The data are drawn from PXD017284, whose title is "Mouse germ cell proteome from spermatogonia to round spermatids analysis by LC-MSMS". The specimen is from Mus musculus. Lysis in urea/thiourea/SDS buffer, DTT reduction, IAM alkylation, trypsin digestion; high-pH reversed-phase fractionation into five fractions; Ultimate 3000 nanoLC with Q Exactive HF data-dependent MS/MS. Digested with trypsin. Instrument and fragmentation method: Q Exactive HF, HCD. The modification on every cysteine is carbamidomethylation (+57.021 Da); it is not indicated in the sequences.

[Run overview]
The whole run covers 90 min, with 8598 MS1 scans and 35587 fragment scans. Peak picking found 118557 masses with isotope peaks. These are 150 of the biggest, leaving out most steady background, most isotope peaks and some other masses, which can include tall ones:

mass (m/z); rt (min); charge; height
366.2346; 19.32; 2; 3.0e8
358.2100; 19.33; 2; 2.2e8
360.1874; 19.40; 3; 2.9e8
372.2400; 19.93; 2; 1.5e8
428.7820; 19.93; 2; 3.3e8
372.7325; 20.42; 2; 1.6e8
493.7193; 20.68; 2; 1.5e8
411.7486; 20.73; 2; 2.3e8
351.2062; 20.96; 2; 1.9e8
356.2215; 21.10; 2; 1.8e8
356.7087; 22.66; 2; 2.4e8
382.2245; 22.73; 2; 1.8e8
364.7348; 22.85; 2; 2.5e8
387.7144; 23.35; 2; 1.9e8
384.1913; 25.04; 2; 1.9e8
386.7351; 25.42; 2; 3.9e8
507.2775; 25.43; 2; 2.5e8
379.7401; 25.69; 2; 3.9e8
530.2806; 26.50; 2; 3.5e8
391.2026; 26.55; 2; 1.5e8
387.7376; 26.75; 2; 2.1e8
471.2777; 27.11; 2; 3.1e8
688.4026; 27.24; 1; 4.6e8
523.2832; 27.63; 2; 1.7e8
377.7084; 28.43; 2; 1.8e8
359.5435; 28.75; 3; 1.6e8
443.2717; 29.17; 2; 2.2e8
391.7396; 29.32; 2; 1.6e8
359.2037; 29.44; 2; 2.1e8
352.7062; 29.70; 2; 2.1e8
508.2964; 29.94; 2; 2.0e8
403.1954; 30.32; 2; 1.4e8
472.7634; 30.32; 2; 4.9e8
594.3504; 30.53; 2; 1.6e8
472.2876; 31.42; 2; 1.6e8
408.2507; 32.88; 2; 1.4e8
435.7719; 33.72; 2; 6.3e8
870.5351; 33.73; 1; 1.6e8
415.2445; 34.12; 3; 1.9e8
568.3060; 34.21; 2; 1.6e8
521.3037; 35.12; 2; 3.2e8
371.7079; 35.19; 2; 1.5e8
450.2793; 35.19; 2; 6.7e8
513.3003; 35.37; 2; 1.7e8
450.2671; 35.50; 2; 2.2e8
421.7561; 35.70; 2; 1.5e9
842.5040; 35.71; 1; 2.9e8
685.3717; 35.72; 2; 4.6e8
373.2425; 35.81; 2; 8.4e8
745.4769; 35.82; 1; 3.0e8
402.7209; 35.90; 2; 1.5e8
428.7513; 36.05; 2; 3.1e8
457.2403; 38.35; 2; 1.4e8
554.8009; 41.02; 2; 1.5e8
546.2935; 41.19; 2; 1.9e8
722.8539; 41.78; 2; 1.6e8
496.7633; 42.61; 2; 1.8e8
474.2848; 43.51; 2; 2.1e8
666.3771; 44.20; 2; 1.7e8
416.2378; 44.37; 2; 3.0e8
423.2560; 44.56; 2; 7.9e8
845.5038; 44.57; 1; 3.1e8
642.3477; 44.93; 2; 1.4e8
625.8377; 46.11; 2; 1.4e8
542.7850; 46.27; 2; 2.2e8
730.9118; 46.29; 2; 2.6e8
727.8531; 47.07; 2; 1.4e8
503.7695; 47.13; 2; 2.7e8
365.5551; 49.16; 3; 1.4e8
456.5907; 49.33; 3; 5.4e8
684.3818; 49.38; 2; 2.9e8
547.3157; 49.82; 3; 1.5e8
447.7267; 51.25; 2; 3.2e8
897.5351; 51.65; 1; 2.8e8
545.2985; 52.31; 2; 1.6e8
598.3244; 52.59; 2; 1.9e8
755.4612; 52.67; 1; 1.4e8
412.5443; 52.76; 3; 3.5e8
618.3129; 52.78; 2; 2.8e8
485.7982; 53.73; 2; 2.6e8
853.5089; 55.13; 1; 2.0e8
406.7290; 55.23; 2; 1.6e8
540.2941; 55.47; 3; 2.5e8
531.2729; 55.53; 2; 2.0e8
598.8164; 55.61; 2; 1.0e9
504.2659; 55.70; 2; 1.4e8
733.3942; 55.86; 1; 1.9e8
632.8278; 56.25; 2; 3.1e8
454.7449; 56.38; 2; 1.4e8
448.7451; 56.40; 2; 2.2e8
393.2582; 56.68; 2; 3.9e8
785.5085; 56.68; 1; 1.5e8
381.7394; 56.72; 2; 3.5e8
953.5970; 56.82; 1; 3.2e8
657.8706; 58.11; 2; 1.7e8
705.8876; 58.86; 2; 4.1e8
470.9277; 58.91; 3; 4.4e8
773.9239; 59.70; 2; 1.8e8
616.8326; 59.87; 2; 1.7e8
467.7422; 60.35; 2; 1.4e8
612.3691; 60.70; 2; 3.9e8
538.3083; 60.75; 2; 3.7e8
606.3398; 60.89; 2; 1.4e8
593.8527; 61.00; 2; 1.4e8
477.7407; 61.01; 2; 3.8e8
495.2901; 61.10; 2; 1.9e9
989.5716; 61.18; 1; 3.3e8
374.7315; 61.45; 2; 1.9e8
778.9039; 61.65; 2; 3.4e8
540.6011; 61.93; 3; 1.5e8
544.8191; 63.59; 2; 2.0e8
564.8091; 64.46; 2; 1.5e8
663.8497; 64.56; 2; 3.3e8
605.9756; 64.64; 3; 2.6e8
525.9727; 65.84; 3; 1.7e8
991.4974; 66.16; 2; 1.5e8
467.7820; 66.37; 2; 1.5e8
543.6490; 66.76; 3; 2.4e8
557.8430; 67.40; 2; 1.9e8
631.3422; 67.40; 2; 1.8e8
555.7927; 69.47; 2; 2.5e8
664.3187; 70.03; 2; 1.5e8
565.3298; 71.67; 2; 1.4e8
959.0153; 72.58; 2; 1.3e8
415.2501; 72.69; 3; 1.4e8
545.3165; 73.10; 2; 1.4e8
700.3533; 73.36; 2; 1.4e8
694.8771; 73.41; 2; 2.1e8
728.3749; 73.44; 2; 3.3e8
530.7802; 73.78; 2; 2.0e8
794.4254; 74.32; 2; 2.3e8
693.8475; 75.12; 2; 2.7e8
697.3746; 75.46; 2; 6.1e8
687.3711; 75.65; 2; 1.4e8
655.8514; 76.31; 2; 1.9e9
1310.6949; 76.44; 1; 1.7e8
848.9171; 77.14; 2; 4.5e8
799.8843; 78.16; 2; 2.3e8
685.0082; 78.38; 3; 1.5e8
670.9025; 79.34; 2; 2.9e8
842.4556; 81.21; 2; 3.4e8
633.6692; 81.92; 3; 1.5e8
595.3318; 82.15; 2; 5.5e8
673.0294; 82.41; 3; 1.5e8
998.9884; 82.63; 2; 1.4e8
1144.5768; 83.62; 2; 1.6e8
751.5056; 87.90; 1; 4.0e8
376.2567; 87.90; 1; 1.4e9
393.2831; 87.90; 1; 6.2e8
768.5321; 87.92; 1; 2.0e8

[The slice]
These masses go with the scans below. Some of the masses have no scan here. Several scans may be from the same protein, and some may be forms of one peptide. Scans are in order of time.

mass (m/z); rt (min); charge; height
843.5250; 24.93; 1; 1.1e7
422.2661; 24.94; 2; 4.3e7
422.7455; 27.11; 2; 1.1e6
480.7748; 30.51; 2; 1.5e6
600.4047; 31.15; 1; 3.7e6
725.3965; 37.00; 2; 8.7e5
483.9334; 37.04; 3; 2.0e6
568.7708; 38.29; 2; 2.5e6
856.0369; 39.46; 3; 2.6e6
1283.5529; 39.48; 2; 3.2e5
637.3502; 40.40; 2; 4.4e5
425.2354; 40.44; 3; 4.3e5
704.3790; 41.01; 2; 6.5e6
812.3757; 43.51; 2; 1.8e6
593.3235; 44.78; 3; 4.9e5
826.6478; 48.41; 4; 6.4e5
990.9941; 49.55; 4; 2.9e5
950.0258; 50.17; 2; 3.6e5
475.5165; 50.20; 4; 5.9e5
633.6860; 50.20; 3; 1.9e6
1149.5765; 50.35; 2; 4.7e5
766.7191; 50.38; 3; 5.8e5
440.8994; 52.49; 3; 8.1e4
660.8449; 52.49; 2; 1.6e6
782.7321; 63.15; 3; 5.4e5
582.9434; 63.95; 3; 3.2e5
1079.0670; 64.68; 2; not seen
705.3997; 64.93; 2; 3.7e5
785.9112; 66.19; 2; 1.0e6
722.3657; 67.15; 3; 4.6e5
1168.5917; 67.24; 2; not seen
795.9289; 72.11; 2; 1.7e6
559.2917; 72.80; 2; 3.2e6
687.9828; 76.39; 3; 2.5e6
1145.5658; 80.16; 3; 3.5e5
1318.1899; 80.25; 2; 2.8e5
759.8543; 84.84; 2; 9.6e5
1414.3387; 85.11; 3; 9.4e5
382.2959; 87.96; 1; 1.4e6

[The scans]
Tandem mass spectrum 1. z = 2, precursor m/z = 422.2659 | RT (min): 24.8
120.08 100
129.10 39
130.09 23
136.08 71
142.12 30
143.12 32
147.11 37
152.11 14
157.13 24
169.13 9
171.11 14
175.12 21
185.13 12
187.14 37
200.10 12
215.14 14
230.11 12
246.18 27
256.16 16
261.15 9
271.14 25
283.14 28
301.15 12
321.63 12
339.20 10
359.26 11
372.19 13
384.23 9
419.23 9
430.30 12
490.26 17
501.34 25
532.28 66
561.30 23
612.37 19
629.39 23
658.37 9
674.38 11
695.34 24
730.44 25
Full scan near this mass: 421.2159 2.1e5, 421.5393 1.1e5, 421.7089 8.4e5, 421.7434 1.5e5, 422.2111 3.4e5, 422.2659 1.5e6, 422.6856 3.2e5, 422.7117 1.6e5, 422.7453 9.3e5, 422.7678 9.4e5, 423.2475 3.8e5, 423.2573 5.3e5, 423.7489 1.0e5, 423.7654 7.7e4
Matches:
* LTQAAIVK, probability 0.99
Source protein: Peptidyl-prolyl cis-trans isomerase FKBP5 (Fkbp5, Q64378)
Assigned peaks:
129.10: y1-H2O
130.09: y1-NH3
147.11: y1
187.14: a2
215.14: b2
246.18: y2
256.16: int. AAI
271.14: int. QAA
301.15: int. TQA
359.26: y3
372.19: int. TQAA
384.23: int. QAAI
430.30: y4
501.34: y5
612.37: y6-NH3
629.39: y6
730.44: y7

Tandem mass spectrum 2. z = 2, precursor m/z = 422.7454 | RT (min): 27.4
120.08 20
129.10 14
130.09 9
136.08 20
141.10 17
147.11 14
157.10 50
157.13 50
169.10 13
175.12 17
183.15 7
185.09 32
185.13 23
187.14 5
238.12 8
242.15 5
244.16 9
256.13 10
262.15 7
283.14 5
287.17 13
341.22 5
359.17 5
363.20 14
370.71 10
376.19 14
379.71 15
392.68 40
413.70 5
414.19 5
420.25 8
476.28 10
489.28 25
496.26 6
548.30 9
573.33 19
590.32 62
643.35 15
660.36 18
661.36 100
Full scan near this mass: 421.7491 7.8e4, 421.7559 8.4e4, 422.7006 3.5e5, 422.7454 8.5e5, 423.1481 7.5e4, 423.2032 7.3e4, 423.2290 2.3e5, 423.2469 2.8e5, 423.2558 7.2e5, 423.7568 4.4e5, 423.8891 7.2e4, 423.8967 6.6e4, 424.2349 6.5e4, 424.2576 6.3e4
Matches:
* ALSPITSR, probability 0.99
Source protein: E1A-binding protein p400 (Ep400, Q8CHI8)
Assigned peaks:
157.13: a2
175.12: y1
185.13: b2
244.16: a3
262.15: y2
287.17: y5 2+
363.20: y3
476.28: y4
573.33: y5
660.36: y6

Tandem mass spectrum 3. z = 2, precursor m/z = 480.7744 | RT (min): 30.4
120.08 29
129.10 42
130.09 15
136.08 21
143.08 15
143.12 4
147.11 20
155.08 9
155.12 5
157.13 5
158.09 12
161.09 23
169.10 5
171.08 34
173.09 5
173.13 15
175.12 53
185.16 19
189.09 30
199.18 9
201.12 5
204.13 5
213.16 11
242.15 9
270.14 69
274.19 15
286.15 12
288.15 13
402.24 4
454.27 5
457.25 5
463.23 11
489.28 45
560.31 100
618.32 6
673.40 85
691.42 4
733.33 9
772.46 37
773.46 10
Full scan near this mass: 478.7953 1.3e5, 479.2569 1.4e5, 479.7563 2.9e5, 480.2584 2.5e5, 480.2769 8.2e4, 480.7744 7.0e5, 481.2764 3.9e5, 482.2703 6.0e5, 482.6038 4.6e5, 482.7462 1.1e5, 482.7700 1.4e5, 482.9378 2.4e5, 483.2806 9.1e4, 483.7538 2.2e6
Matches:
* STVLASVQR, probability 0.99
Source protein: Exportin-6 (Xpo6, Q924Z6)
Assigned peaks:
158.09: y1-NH3
161.09: a2
171.08: b2-H2O
173.13: int. TV-CO
175.12: y1
185.16: int. VL-CO
189.09: b2
201.12: int. TV
213.16: int. VL
270.14: b3-H2O
286.15: y2-NH3
288.15: b3
402.24: y3
489.28: y4
560.31: y5
673.40: y6
772.46: y7

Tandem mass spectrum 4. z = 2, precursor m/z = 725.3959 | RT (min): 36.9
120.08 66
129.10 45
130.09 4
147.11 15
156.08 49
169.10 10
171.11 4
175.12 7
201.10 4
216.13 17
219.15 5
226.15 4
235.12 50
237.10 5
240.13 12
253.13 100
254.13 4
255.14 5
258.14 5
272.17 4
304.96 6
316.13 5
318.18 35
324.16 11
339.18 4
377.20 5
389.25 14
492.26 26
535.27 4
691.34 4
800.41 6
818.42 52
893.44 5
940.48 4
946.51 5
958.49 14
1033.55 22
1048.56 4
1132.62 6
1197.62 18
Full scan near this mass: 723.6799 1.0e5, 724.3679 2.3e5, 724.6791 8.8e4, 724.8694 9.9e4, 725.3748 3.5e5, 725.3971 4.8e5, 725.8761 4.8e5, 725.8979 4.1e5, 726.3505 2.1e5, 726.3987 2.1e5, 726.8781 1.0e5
Matches:
* LGFVSKPSVSATEK, probability 0.99
Source protein: RNA-binding protein 26 (Rbm26, Q6NZN0)
Assigned peaks:
120.08: immonium F
129.10: y1-H2O
130.09: y1-NH3
147.11: y1
171.11: b2
258.14: y2-H2O
318.18: b3
377.20: y3
535.27: y5
800.41: y8-H2O
818.42: y8
946.51: y9
1033.55: y10
1132.62: y11

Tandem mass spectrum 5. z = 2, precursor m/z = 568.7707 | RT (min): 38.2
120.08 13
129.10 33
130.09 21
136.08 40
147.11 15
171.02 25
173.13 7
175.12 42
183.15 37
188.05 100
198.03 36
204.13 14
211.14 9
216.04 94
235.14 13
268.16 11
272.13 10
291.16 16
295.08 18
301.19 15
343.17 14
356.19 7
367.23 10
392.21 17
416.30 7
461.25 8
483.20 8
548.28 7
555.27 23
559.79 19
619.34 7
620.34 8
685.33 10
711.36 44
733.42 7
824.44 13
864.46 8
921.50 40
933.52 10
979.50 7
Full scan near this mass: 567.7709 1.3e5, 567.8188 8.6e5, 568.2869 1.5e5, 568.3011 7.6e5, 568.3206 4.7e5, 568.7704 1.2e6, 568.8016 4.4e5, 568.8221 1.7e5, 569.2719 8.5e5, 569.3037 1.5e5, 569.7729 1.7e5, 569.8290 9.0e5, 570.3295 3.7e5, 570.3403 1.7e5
Matches: no reliable match

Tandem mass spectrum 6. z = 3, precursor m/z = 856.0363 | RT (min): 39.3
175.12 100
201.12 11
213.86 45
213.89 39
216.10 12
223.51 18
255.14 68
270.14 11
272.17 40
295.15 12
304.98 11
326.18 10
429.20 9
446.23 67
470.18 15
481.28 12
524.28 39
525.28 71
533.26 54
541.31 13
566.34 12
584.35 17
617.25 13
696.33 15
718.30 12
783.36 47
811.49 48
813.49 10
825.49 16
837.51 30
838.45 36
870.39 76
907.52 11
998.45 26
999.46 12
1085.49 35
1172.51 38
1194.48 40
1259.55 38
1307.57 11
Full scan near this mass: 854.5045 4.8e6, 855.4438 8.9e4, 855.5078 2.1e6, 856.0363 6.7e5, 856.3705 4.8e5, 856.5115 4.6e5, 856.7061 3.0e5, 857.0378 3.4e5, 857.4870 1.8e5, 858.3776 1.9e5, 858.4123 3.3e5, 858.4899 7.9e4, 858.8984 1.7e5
Matches:
* SNMHFTSSSTGGLSSSQSSYSPSSR, probability 0.99
Source protein: E3 ubiquitin-protein ligase KCMF1 (Kcmf1, Q80UY2)
Assigned peaks:
175.12: y1
201.12: int. LS
216.10: int. SQ
429.20: y4-NH3
446.23: y4
470.18: b4
533.26: y5
617.25: b5
696.33: y6
718.30: b6
783.36: y7
870.39: y8
998.45: y9
1085.49: y10
1172.51: y11
1194.48: b12
1259.55: y12
1307.57: b13

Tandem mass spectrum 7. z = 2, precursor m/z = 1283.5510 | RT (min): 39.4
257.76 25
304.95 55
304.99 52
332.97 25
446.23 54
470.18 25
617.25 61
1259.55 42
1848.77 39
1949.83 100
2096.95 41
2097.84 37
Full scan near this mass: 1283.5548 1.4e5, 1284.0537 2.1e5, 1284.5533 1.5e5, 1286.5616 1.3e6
Same neutral mass as scan 6, at another charge and at about the same time. The peaks in common include scan 6's b4, b5, y4 and y12.
Matches:
* SNMHFTSSSTGGLSSSQSSYSPSSR, probability 0.60
* other, probability 0.40
Source protein: E3 ubiquitin-protein ligase KCMF1 (Kcmf1, Q80UY2), if the peptide is right
Assigned peaks:
446.23: y4
470.18: b4
617.25: b5
1259.55: y12
2096.95: y21

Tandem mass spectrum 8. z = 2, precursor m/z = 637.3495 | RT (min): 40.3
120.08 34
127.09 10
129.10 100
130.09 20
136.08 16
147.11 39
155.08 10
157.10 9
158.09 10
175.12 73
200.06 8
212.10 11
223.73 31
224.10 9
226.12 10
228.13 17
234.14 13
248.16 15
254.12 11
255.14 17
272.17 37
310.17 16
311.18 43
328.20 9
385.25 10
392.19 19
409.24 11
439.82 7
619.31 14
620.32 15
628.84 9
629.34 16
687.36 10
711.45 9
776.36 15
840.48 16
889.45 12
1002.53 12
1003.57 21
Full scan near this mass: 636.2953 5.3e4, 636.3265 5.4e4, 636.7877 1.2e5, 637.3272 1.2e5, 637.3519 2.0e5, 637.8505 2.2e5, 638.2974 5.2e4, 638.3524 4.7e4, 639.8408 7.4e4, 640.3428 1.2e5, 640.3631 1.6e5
Matches:
* NRYENVIIPR, probability 0.99
Source protein: E1A-binding protein p400 (Ep400, Q8CHI8)
Assigned peaks:
136.08: immonium Y
158.09: y1-NH3
175.12: y1
254.12: b2-NH3
255.14: y2-NH3
272.17: y2
385.25: y3
628.84: p-NH3 2+
711.45: y6
776.36: b6
840.48: y7
889.45: b7
1002.53: b8
1003.57: y8

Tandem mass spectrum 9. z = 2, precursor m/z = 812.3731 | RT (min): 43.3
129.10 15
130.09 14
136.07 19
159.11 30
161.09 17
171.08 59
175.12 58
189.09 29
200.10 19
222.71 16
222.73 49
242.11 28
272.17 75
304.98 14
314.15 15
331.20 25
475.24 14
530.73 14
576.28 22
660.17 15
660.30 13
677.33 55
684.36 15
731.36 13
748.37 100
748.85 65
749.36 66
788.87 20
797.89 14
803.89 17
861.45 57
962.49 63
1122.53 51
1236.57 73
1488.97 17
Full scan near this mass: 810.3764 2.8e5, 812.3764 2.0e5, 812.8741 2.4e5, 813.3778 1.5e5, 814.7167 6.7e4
Matches:
* TSAQNCTLATTWNR, probability 0.99
Source protein: Large ribosomal subunit protein mL37 (Mrpl37, Q921S7)
Assigned peaks:
161.09: a2
171.08: b2-H2O
175.12: y1
189.09: b2
200.10: int. AQ
242.11: b3-H2O
314.15: int. AQN
475.24: y3
576.28: y4
660.30: y5-NH3
677.33: y5
748.37: y6
861.45: y7
962.49: y8
1122.53: y9
1236.57: y10

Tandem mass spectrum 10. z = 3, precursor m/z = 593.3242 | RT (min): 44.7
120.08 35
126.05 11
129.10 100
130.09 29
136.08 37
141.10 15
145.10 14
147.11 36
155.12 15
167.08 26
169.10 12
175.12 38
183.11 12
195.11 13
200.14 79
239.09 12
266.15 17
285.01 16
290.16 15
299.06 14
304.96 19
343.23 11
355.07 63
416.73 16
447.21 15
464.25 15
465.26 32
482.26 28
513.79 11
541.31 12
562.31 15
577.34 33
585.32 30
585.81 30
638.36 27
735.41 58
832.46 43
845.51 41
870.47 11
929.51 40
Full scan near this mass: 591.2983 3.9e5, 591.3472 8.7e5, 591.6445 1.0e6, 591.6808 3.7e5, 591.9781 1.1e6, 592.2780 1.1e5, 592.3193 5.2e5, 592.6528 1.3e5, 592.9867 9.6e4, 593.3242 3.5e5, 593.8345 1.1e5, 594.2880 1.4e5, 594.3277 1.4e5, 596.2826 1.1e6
Matches:
* ATPSVPTPPPPPPPATPR as its M+1 isotope, probability 0.90
Source protein: Zinc finger MYM-type protein 3 (Zmym3, Q9JLM4)
Assigned peaks:
145.10: a2
175.12: y1
266.15: int. PPA
416.73: y8 2+
464.25: int. PPPAT
465.26: y9 2+
513.79: y10 2+
541.31: y5
562.31: y11 2+
638.36: y6
735.41: y7
832.46: y8
929.51: y9

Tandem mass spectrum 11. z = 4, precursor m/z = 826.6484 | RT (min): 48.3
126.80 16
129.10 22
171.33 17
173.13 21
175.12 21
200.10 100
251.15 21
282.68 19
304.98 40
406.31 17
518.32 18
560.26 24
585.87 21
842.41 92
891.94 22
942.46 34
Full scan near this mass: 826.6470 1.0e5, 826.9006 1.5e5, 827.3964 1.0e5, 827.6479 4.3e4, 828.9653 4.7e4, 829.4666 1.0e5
Matches:
* AQMQTSQLSSQTQTVASTRPPLDSAQPCQR as its M+1 isotope, probability 0.60
* other, probability 0.40
Source protein: E1A-binding protein p400 (Ep400, Q8CHI8), if the peptide is right
Assigned peaks:
175.12: y1
200.10: b2
560.26: y4
842.41: y15 2+
891.94: y16 2+
942.46: y17 2+

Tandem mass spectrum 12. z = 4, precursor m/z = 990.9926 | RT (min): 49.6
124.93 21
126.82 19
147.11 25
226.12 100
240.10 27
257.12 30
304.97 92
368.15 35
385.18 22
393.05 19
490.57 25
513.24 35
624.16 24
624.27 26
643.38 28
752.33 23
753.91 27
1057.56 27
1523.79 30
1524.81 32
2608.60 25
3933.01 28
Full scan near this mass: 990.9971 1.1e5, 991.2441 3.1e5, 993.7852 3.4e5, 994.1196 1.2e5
Matches:
* QQQQQQQQQQQQQQTSQVQVPQLQSQAQSPAQIK as its M+2 isotope, probability 0.45
* other, probability 0.55
Source protein: E1A-binding protein p400 (Ep400, Q8CHI8), if the peptide is right
Assigned peaks:
147.11: y1
226.12: int. PQ
240.10: b2-NH3
257.12: b2
368.15: b3-NH3
385.18: b3
513.24: b4
624.27: b5-NH3
643.38: y6
752.33: b6-NH3
753.91: y14-NH3 2+
1057.56: y10
1523.79: y14
1524.81: y14 isotope

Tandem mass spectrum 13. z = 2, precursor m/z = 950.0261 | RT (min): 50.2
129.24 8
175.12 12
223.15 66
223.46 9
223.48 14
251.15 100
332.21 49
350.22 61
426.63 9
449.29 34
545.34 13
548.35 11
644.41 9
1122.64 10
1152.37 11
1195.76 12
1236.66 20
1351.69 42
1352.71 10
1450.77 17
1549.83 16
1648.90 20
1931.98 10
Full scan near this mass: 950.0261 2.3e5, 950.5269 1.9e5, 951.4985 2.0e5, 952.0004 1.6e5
Matches:
* HLVVVDNHNQVVGLVTR, probability 0.99
Source protein: H(+)/Cl(-) exchange transporter 7 (Clcn7, O70496)
Assigned peaks:
175.12: y1
223.15: a2
251.15: b2
332.21: b3-H2O
350.22: b3
449.29: b4
545.34: y5
548.35: b5
644.41: y6
1122.64: y10
1236.66: y11
1351.69: y12
1450.77: y13
1549.83: y14
1648.90: y15

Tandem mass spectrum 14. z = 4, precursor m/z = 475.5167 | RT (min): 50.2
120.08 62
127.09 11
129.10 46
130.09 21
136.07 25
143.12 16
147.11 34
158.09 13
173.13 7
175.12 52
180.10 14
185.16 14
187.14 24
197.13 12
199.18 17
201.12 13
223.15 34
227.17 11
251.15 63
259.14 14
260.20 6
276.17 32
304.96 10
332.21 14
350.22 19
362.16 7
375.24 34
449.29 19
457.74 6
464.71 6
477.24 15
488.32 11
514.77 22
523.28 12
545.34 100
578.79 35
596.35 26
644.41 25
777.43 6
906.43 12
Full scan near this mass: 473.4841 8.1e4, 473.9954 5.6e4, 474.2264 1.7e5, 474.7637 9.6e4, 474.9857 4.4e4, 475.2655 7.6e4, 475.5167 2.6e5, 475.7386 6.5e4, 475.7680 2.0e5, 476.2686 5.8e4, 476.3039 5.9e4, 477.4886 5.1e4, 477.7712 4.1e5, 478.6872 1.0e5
The same neutral mass as scan 13, in a different charge state and at about the same time. The peaks in common include that scan's b2, b3, b4, y1, y5 and y6.
Matches:
* HLVVVDNHNQVVGLVTR, probability 0.99
Source protein: H(+)/Cl(-) exchange transporter 7 (Clcn7, O70496)
Assigned peaks:
158.09: y1-NH3
173.13: int. VT-CO
175.12: y1
201.12: int. VT
223.15: a2
251.15: b2
259.14: y2-NH3
276.17: y2
332.21: b3-H2O
350.22: b3
375.24: y3
449.29: b4
457.74: b8 2+
488.32: y4
514.77: b9 2+
545.34: y5
578.79: b10 2+
644.41: y6
777.43: b7

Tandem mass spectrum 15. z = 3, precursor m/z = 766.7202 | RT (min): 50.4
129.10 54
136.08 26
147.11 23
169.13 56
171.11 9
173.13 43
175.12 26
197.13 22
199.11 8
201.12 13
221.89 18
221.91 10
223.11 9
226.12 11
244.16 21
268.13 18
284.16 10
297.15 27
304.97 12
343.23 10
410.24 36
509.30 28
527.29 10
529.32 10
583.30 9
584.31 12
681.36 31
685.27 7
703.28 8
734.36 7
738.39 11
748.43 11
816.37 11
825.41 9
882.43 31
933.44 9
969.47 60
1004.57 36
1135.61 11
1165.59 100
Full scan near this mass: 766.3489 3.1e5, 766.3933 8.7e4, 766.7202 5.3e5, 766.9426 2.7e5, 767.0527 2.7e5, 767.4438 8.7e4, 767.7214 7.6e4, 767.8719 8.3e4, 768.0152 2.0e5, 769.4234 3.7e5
Matches:
* SLPTSSSSSSLVPVSGSGPGPSPAR, probability 0.90
Source protein: E1A-binding protein p400 (Ep400, Q8CHI8)
Assigned peaks:
169.13: int. VP-CO
171.11: int. PT-CO
173.13: a2
175.12: y1
197.13: int. VP
199.11: int. PT
201.12: b2
284.16: int. PVS
527.29: y5
583.30: y13 2+
584.31: y6
681.36: y7
738.39: y8
816.37: b9-H2O
825.41: y9
882.43: y10
969.47: y11
1165.59: y13

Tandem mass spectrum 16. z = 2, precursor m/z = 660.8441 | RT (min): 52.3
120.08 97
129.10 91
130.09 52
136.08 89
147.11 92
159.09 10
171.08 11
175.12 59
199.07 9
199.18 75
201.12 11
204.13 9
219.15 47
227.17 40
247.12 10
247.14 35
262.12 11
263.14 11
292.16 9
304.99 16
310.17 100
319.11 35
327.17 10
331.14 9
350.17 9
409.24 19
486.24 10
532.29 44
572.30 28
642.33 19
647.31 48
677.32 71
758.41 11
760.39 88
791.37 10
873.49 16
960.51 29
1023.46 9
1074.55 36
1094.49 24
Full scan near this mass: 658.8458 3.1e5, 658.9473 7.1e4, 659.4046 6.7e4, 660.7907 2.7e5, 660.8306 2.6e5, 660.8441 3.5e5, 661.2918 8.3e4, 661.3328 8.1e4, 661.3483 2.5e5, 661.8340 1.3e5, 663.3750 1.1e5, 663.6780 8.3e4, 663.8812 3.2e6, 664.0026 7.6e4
Matches:
* VFNSIIDASAQR, probability 0.99
Source protein: Exportin-6 (Xpo6, Q924Z6)
Assigned peaks:
120.08: immonium F
175.12: y1
219.15: a2
247.14: b2
532.29: y5
647.31: y6
760.39: y7
960.51: y9
1074.55: y10

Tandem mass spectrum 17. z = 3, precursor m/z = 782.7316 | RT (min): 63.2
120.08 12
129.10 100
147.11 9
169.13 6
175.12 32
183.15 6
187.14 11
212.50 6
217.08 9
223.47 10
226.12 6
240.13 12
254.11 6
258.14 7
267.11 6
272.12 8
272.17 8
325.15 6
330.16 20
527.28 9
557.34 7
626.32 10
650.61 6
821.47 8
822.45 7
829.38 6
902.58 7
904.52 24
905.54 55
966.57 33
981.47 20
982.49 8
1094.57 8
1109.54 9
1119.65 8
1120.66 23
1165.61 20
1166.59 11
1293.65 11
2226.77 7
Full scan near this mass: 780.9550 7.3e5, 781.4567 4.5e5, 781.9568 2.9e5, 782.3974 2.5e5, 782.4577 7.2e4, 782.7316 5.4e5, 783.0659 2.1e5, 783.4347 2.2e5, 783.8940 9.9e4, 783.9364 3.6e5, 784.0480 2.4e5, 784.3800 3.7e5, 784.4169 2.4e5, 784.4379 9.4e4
Matches:
* KEATSVLGEHQALCTITSFPR as its M+1 isotope, probability 0.90
Source protein: Glutamate--cysteine ligase catalytic subunit (Gclc, P97494)
Assigned peaks:
120.08: immonium F
175.12: y1
240.13: b2-H2O
258.14: b2
272.17: y2
626.32: b12 2+
981.47: y8
1094.57: y9
1165.61: y10
1293.65: y11

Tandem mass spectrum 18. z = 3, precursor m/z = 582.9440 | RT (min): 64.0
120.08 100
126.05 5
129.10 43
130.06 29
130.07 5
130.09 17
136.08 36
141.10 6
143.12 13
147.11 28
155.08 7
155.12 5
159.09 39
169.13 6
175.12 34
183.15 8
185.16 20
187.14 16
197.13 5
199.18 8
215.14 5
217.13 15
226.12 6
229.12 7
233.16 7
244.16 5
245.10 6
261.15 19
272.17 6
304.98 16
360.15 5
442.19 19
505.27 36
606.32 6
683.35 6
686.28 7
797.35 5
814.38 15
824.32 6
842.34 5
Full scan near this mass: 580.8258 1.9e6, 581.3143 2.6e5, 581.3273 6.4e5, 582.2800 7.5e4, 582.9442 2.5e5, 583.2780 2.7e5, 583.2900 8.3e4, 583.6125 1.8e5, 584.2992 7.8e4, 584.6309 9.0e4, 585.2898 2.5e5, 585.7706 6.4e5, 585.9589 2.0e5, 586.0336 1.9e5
Matches:
* LDGHTGCTLWTPFNK, probability 0.90
Source protein: TBC1 domain family member 9B (Tbc1d9b, Q5SVR0)
Assigned peaks:
120.08: immonium F
129.10: y1-H2O
130.09: y1-NH3
147.11: y1
159.09: immonium W
187.14: int. TL-CO
197.13: int. TL-H2O
215.14: int. TL
229.12: b2
261.15: y2
505.27: y4
606.32: y5
824.32: b8-H2O
842.34: b8

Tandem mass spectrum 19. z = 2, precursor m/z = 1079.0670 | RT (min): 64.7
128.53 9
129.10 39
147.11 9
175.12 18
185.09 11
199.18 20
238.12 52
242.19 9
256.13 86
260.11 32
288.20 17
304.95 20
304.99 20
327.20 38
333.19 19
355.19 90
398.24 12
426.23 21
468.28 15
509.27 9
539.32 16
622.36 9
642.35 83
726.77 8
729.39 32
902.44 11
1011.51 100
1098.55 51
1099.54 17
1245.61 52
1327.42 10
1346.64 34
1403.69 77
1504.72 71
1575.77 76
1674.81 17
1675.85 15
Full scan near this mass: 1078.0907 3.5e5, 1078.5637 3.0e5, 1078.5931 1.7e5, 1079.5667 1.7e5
Matches: unassigned

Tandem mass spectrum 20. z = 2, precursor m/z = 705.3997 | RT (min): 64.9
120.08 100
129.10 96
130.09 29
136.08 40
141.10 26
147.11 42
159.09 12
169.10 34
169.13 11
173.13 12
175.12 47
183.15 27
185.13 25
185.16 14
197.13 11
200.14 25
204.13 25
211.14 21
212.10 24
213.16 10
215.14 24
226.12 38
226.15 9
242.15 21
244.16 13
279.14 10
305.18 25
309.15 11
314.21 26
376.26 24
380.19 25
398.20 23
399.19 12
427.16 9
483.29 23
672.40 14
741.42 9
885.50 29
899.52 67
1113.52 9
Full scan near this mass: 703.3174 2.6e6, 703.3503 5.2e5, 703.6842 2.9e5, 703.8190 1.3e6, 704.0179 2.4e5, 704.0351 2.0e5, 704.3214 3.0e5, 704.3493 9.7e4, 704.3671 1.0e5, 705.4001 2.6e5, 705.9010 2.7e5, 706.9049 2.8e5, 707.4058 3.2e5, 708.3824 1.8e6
Matches:
* PAGTALPSVDLLQK, probability 0.85
* other, probability 0.15
Source protein: mRNA-decapping enzyme 1A (Dcp1a, Q91YD3)
Assigned peaks:
129.10: y1-H2O
130.09: y1-NH3
141.10: a2
147.11: y1
169.10: b2
226.12: b3
309.15: b4-H2O
380.19: b5-H2O
398.20: b5
399.19: int. PSVD
899.52: y8

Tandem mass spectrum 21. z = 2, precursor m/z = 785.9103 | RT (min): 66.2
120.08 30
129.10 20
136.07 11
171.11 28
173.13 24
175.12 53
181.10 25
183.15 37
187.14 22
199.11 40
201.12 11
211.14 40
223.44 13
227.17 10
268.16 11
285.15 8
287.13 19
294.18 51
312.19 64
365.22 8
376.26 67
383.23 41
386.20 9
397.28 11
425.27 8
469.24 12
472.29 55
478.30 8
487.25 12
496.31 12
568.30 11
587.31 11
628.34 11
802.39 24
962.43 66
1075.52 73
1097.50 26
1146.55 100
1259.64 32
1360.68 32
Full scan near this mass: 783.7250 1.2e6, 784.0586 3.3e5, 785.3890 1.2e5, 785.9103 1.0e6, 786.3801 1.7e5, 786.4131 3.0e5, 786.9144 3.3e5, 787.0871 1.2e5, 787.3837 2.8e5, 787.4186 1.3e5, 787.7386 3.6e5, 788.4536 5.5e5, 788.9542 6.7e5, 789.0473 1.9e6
Matches:
* LPTIALCNTDSPLR, probability 0.99
Source protein: Small ribosomal subunit protein uS2 (Rpsa, P14206)
Assigned peaks:
171.11: int. PT-CO
175.12: y1
181.10: int. PT-H2O
183.15: a2
199.11: int. PT
211.14: b2
294.18: b3-H2O
312.19: b3
383.23: int. PTIA
397.28: a4
425.27: b4
472.29: y4
478.30: b5-H2O
496.31: b5
587.31: y5
802.39: y7
962.43: y8
1075.52: y9
1146.55: y10
1259.64: y11
1360.68: y12

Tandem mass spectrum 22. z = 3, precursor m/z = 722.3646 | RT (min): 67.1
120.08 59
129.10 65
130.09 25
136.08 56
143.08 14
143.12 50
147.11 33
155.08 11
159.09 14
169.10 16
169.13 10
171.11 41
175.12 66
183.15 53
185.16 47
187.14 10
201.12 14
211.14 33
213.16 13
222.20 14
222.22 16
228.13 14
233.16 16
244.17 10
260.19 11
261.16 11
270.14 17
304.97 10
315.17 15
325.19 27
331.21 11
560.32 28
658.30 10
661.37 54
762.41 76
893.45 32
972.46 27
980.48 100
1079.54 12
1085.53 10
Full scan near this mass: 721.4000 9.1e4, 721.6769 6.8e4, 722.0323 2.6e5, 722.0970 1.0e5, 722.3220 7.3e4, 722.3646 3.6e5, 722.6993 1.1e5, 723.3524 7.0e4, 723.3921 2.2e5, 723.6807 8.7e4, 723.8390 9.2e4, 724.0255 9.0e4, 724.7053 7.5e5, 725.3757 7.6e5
Matches:
* AVGSPATATTDLVSMTTTQGVR as its M+1 isotope, probability 0.99
Source protein: E1A-binding protein p400 (Ep400, Q8CHI8)
Assigned peaks:
143.12: a2
169.10: int. PA
171.11: b2
175.12: y1
185.16: int. LV-CO
213.16: int. LV
228.13: b3
270.14: int. PAT
315.17: b4
331.21: y3
560.32: y5
661.37: y6
762.41: y7
893.45: y8
972.46: b11
980.48: y9
1079.54: y10
1085.53: b12

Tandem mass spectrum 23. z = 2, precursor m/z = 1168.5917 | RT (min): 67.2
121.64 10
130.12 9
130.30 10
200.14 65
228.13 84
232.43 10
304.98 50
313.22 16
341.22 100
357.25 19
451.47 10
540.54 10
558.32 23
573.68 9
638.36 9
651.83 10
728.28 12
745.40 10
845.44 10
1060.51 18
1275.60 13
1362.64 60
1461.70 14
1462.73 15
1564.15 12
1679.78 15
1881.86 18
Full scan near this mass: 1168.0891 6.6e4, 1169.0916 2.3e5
Matches:
* NILITTSMVSSQNTATDSNPLK as its M+1 isotope, probability 0.99
Source protein: Transcription initiation factor TFIID subunit 9B (Taf9b, Q6NZA9)
Assigned peaks:
200.14: a2
228.13: b2
313.22: a3
341.22: b3
357.25: y3
558.32: y5
845.44: y8
1060.51: y10
1275.60: y12
1362.64: y13
1461.70: y14
1679.78: y16
1881.86: y18

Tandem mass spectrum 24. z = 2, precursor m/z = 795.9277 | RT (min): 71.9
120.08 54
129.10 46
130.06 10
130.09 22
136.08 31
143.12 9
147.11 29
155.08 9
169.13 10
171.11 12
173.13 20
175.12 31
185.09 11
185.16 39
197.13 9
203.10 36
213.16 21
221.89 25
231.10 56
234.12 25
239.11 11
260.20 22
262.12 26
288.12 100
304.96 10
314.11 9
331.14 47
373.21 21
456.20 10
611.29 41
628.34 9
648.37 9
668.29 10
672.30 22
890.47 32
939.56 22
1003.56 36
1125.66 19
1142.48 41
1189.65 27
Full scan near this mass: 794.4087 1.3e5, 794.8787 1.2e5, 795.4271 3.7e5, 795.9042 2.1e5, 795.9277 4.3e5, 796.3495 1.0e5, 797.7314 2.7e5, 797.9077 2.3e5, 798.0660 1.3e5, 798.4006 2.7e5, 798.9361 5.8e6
Matches: no peptide assigned

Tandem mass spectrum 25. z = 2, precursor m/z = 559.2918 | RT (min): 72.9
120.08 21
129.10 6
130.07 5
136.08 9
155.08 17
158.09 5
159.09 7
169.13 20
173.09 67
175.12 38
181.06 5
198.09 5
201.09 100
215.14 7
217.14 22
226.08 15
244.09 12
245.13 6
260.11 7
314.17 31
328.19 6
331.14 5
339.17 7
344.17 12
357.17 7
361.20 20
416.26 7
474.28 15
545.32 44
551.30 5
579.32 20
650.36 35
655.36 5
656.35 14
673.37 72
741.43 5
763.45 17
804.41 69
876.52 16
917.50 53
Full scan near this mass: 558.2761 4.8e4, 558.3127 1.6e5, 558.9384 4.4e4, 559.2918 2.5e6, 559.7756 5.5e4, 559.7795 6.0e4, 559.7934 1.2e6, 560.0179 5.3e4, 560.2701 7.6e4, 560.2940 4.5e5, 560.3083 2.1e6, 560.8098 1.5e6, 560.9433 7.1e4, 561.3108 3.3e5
Matches:
* AELMQALWR, probability 0.99
Source protein: Transformation/transcription domain-associated protein (Trrap, A0A1D5RLL4)
Assigned peaks:
158.09: y1-NH3
159.09: immonium W
173.09: a2
175.12: y1
201.09: b2
217.14: int. LM-CO
245.13: int. LM
260.11: int. MQ
314.17: b3
331.14: int. MQA
344.17: y2-NH3
361.20: y2
474.28: y3
545.32: y4
656.35: y5-NH3
673.37: y5
804.41: y6
917.50: y7

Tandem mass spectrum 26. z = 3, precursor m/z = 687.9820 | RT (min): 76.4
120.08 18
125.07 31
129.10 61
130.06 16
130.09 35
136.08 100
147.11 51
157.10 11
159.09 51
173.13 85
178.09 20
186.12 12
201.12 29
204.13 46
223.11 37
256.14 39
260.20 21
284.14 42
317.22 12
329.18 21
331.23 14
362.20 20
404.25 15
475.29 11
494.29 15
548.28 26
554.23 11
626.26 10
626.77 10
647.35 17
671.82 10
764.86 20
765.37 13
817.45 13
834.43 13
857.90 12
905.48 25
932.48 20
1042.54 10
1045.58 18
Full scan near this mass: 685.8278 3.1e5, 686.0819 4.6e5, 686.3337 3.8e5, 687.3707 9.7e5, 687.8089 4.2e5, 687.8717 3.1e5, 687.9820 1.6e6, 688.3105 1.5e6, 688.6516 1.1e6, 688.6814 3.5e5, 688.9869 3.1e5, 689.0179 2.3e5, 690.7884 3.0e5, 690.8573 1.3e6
Matches:
* YSPWWNDAHAEMVASLGK, probability 0.99
Source protein: Protein SHQ1 homolog (Shq1, Q7TMX5)
Assigned peaks:
129.10: y1-H2O
130.09: y1-NH3
136.08: immonium Y
147.11: y1
159.09: immonium W
173.13: int. SL-CO
186.12: y2-H2O
201.12: int. SL
204.13: y2
223.11: a2
256.14: int. PW-CO
284.14: int. PW
317.22: y3
329.18: int. ASLG
404.25: y4
475.29: y5
548.28: y11-H2O 2+
671.82: y13 2+
764.86: y14 2+
834.43: y8
857.90: y15 2+
905.48: y9
1042.54: y10

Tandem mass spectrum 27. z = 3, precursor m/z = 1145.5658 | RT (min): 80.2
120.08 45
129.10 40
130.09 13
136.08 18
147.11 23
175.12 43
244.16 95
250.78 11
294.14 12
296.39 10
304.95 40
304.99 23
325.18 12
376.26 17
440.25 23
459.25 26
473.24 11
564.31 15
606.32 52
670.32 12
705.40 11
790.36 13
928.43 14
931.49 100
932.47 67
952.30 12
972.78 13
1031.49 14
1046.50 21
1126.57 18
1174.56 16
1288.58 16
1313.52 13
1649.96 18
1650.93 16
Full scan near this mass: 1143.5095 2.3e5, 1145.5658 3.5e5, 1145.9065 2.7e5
Matches:
* AAVSASLSNMVLAPTLQSM(ox)QQNQDPEVFSQPK as its M+2 isotope, probability 0.60
* AAVSASLSNM(ox)VLAPTLQSMQQNQDPEVFSQPK as its M+2 isotope, probability 0.25
* other, probability 0.15
These differ only in where the modification sits.
Source protein: mRNA-decapping enzyme 1A (Dcp1a, Q91YD3)
Assigned peaks (best match):
120.08: immonium F
129.10: y1-H2O
130.09: y1-NH3
147.11: y1
244.16: y2
440.25: int. PTLQ
459.25: y4
473.24: int. PEVF
606.32: y5
705.40: y6
931.49: y8
1046.50: y9
1174.56: y10

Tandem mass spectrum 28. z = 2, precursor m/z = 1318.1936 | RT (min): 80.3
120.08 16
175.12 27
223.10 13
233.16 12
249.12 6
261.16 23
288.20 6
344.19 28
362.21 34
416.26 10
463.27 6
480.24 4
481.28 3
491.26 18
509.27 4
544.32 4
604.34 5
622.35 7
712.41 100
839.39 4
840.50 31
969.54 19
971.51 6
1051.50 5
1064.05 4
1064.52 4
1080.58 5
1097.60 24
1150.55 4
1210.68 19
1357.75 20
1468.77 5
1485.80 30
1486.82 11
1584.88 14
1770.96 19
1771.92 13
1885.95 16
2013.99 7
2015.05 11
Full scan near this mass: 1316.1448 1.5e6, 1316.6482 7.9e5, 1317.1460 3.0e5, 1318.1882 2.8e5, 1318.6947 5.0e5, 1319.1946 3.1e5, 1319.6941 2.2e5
Matches:
* FLTFLQDGEVQFLQEKPAQQLR, probability 0.99
Source protein: Transformation/transcription domain-associated protein (Trrap, A0A1D5RLL4)
Assigned peaks:
120.08: immonium F
175.12: y1
233.16: a2
249.12: int. TF
261.16: b2
288.20: y2
344.19: b3-H2O
362.21: b3
416.26: y3
491.26: b4-H2O
509.27: b4
544.32: y4
604.34: b5-H2O
622.35: b5
712.41: y6
840.50: y7
969.54: y8
1051.50: b9
1064.05: y18 2+
1080.58: y9-NH3
1097.60: y9
1210.68: y10
1357.75: y11
1468.77: y12-NH3
1485.80: y12
1584.88: y13
1770.96: y15
1885.95: y16

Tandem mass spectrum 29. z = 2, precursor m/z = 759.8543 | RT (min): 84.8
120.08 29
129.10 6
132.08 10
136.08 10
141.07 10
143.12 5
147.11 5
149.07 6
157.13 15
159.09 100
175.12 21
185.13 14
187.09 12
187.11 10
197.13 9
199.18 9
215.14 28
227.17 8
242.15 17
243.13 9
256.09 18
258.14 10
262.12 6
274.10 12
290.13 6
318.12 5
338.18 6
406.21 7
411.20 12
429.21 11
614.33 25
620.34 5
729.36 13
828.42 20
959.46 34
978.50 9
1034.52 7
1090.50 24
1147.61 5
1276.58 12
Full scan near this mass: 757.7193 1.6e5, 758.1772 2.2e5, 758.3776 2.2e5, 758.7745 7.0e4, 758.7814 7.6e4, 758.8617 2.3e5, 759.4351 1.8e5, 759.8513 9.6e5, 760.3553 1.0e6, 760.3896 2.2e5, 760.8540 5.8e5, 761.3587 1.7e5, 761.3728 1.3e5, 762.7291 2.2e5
Matches:
* ELWMMVDYLYR, probability 0.99
Source protein: Type II inositol 1,4,5-trisphosphate 5-phosphatase (Inpp5b, Q8K337)
Assigned peaks:
136.08: immonium Y
159.09: immonium W
175.12: y1
215.14: a2
243.13: b2
290.13: int. WM-CO
318.12: int. WM
338.18: y2
411.20: b3-H2O
429.21: b3
614.33: y4
729.36: y5
828.42: y6
959.46: y7
1090.50: y8
1276.58: y9

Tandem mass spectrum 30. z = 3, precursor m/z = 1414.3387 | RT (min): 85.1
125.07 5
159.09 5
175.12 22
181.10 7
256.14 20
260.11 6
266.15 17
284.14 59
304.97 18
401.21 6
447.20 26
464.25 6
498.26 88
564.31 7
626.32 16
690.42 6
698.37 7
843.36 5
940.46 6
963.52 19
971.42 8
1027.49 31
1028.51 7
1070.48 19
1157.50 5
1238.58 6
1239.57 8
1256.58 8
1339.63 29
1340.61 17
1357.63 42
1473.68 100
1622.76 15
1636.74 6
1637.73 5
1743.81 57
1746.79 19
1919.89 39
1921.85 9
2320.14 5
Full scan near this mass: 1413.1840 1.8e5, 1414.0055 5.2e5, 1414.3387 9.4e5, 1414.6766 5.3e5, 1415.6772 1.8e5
Matches:
* DADFGTVHGAVSVTPPAPTLLSGEPWYPWYSWQQPPER as its M+2 isotope, probability 0.90
Source protein: Small ribosomal subunit protein mS40 (Mrps18b, Q99N84)
Assigned peaks:
159.09: immonium W
175.12: y1
256.14: int. PW-CO
266.15: int. PPA
284.14: int. PW
401.21: y3
447.20: int. PWY
498.26: y4
626.32: y5
843.36: b8
940.46: y7
971.42: b10
1027.49: y8
1070.48: b11
1157.50: b12
1238.58: b13-H2O
1239.57: b13-H2O isotope
1256.58: b13
1339.63: b14-H2O
1357.63: b14
1473.68: y11
1622.76: b17
1636.74: y12
1919.89: y14
2320.14: b24

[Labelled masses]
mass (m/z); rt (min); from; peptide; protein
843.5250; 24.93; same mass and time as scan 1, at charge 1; LTQAAIVK; Fkbp5
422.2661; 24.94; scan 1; LTQAAIVK; Fkbp5
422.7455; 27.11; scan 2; ALSPITSR; Ep400
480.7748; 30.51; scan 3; STVLASVQR; Xpo6
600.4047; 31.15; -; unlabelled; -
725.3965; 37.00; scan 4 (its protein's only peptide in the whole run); LGFVSKPSVSATEK; Rbm26 (rests on one peptide)
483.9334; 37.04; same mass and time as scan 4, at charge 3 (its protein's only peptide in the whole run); LGFVSKPSVSATEK; Rbm26 (rests on one peptide)
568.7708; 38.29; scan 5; unlabelled; -
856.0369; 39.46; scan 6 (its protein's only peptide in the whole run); SNMHFTSSSTGGLSSSQSSYSPSSR; Kcmf1 (rests on one peptide)
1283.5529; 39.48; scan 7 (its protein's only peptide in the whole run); SNMHFTSSSTGGLSSSQSSYSPSSR (uncertain); Kcmf1, if the peptide is right (rests on one peptide)
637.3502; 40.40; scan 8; NRYENVIIPR; Ep400
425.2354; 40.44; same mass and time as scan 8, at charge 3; NRYENVIIPR; Ep400
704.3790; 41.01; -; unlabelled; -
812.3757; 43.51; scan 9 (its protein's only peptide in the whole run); TSAQNCTLATTWNR; Mrpl37 (rests on one peptide)
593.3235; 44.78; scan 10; ATPSVPTPPPPPPPATPR as its M+1 isotope; Zmym3
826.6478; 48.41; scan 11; AQMQTSQLSSQTQTVASTRPPLDSAQPCQR as its M+1 isotope (uncertain); Ep400, if the peptide is right
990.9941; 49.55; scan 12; QQQQQQQQQQQQQQTSQVQVPQLQSQAQSPAQIK as its M+2 isotope (only a guess); Ep400, if the peptide is right
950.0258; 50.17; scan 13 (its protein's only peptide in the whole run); HLVVVDNHNQVVGLVTR; Clcn7 (rests on one peptide)
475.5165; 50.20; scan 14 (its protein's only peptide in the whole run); HLVVVDNHNQVVGLVTR; Clcn7 (rests on one peptide)
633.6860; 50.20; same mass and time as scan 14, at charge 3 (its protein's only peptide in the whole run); HLVVVDNHNQVVGLVTR; Clcn7 (rests on one peptide)
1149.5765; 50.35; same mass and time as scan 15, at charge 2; SLPTSSSSSSLVPVSGSGPGPSPAR; Ep400
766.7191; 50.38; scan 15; SLPTSSSSSSLVPVSGSGPGPSPAR; Ep400
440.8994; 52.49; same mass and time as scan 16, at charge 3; VFNSIIDASAQR; Xpo6
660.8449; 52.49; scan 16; VFNSIIDASAQR; Xpo6
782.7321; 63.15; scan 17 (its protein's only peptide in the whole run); KEATSVLGEHQALCTITSFPR as its M+1 isotope; Gclc (rests on one peptide)
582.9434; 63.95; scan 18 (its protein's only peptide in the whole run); LDGHTGCTLWTPFNK; Tbc1d9b (rests on one peptide)
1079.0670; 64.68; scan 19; unlabelled; -
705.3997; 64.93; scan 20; PAGTALPSVDLLQK; Dcp1a
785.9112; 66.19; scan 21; LPTIALCNTDSPLR; Rpsa
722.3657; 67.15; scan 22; AVGSPATATTDLVSMTTTQGVR as its M+1 isotope; Ep400
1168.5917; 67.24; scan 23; NILITTSMVSSQNTATDSNPLK as its M+1 isotope; Taf9b
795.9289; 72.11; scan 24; unlabelled; -
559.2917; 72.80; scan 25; AELMQALWR; Trrap
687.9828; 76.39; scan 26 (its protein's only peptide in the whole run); YSPWWNDAHAEMVASLGK; Shq1 (rests on one peptide)
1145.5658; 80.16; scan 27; AAVSASLSNMVLAPTLQSM(ox)QQNQDPEVFSQPK as its M+2 isotope (site uncertain); Dcp1a
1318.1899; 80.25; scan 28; FLTFLQDGEVQFLQEKPAQQLR; Trrap
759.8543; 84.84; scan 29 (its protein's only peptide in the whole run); ELWMMVDYLYR; Inpp5b (rests on one peptide)
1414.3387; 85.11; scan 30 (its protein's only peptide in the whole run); DADFGTVHGAVSVTPPAPTLLSGEPWYPWYSWQQPPER as its M+2 isotope; Mrps18b (rests on one peptide)
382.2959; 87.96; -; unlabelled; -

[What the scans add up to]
- Scans 2, 8, 15 and 22: 4 peptides of E1A-binding protein p400 (Ep400, Q8CHI8). These scans cover residues 695-719, 733-740, 2339-2348 and 2611-2632 of its 3072 residues. Scans 11 and 12 may belong here too.
- Scans 3 and 16: 2 peptides of Exportin-6 (Xpo6, Q924Z6). These scans cover residues 702-713 and 956-964 of its 1125 residues.
- Scans 20 and 27: 2 peptides of mRNA-decapping enzyme 1A (Dcp1a, Q91YD3). These scans cover residues 403-416 and 465-496 of its 602 residues.
- Scans 25 and 28: 2 peptides of Transformation/transcription domain-associated protein (Trrap, A0A1D5RLL4). These scans cover residues 69-90 and 871-879 of its 3859 residues.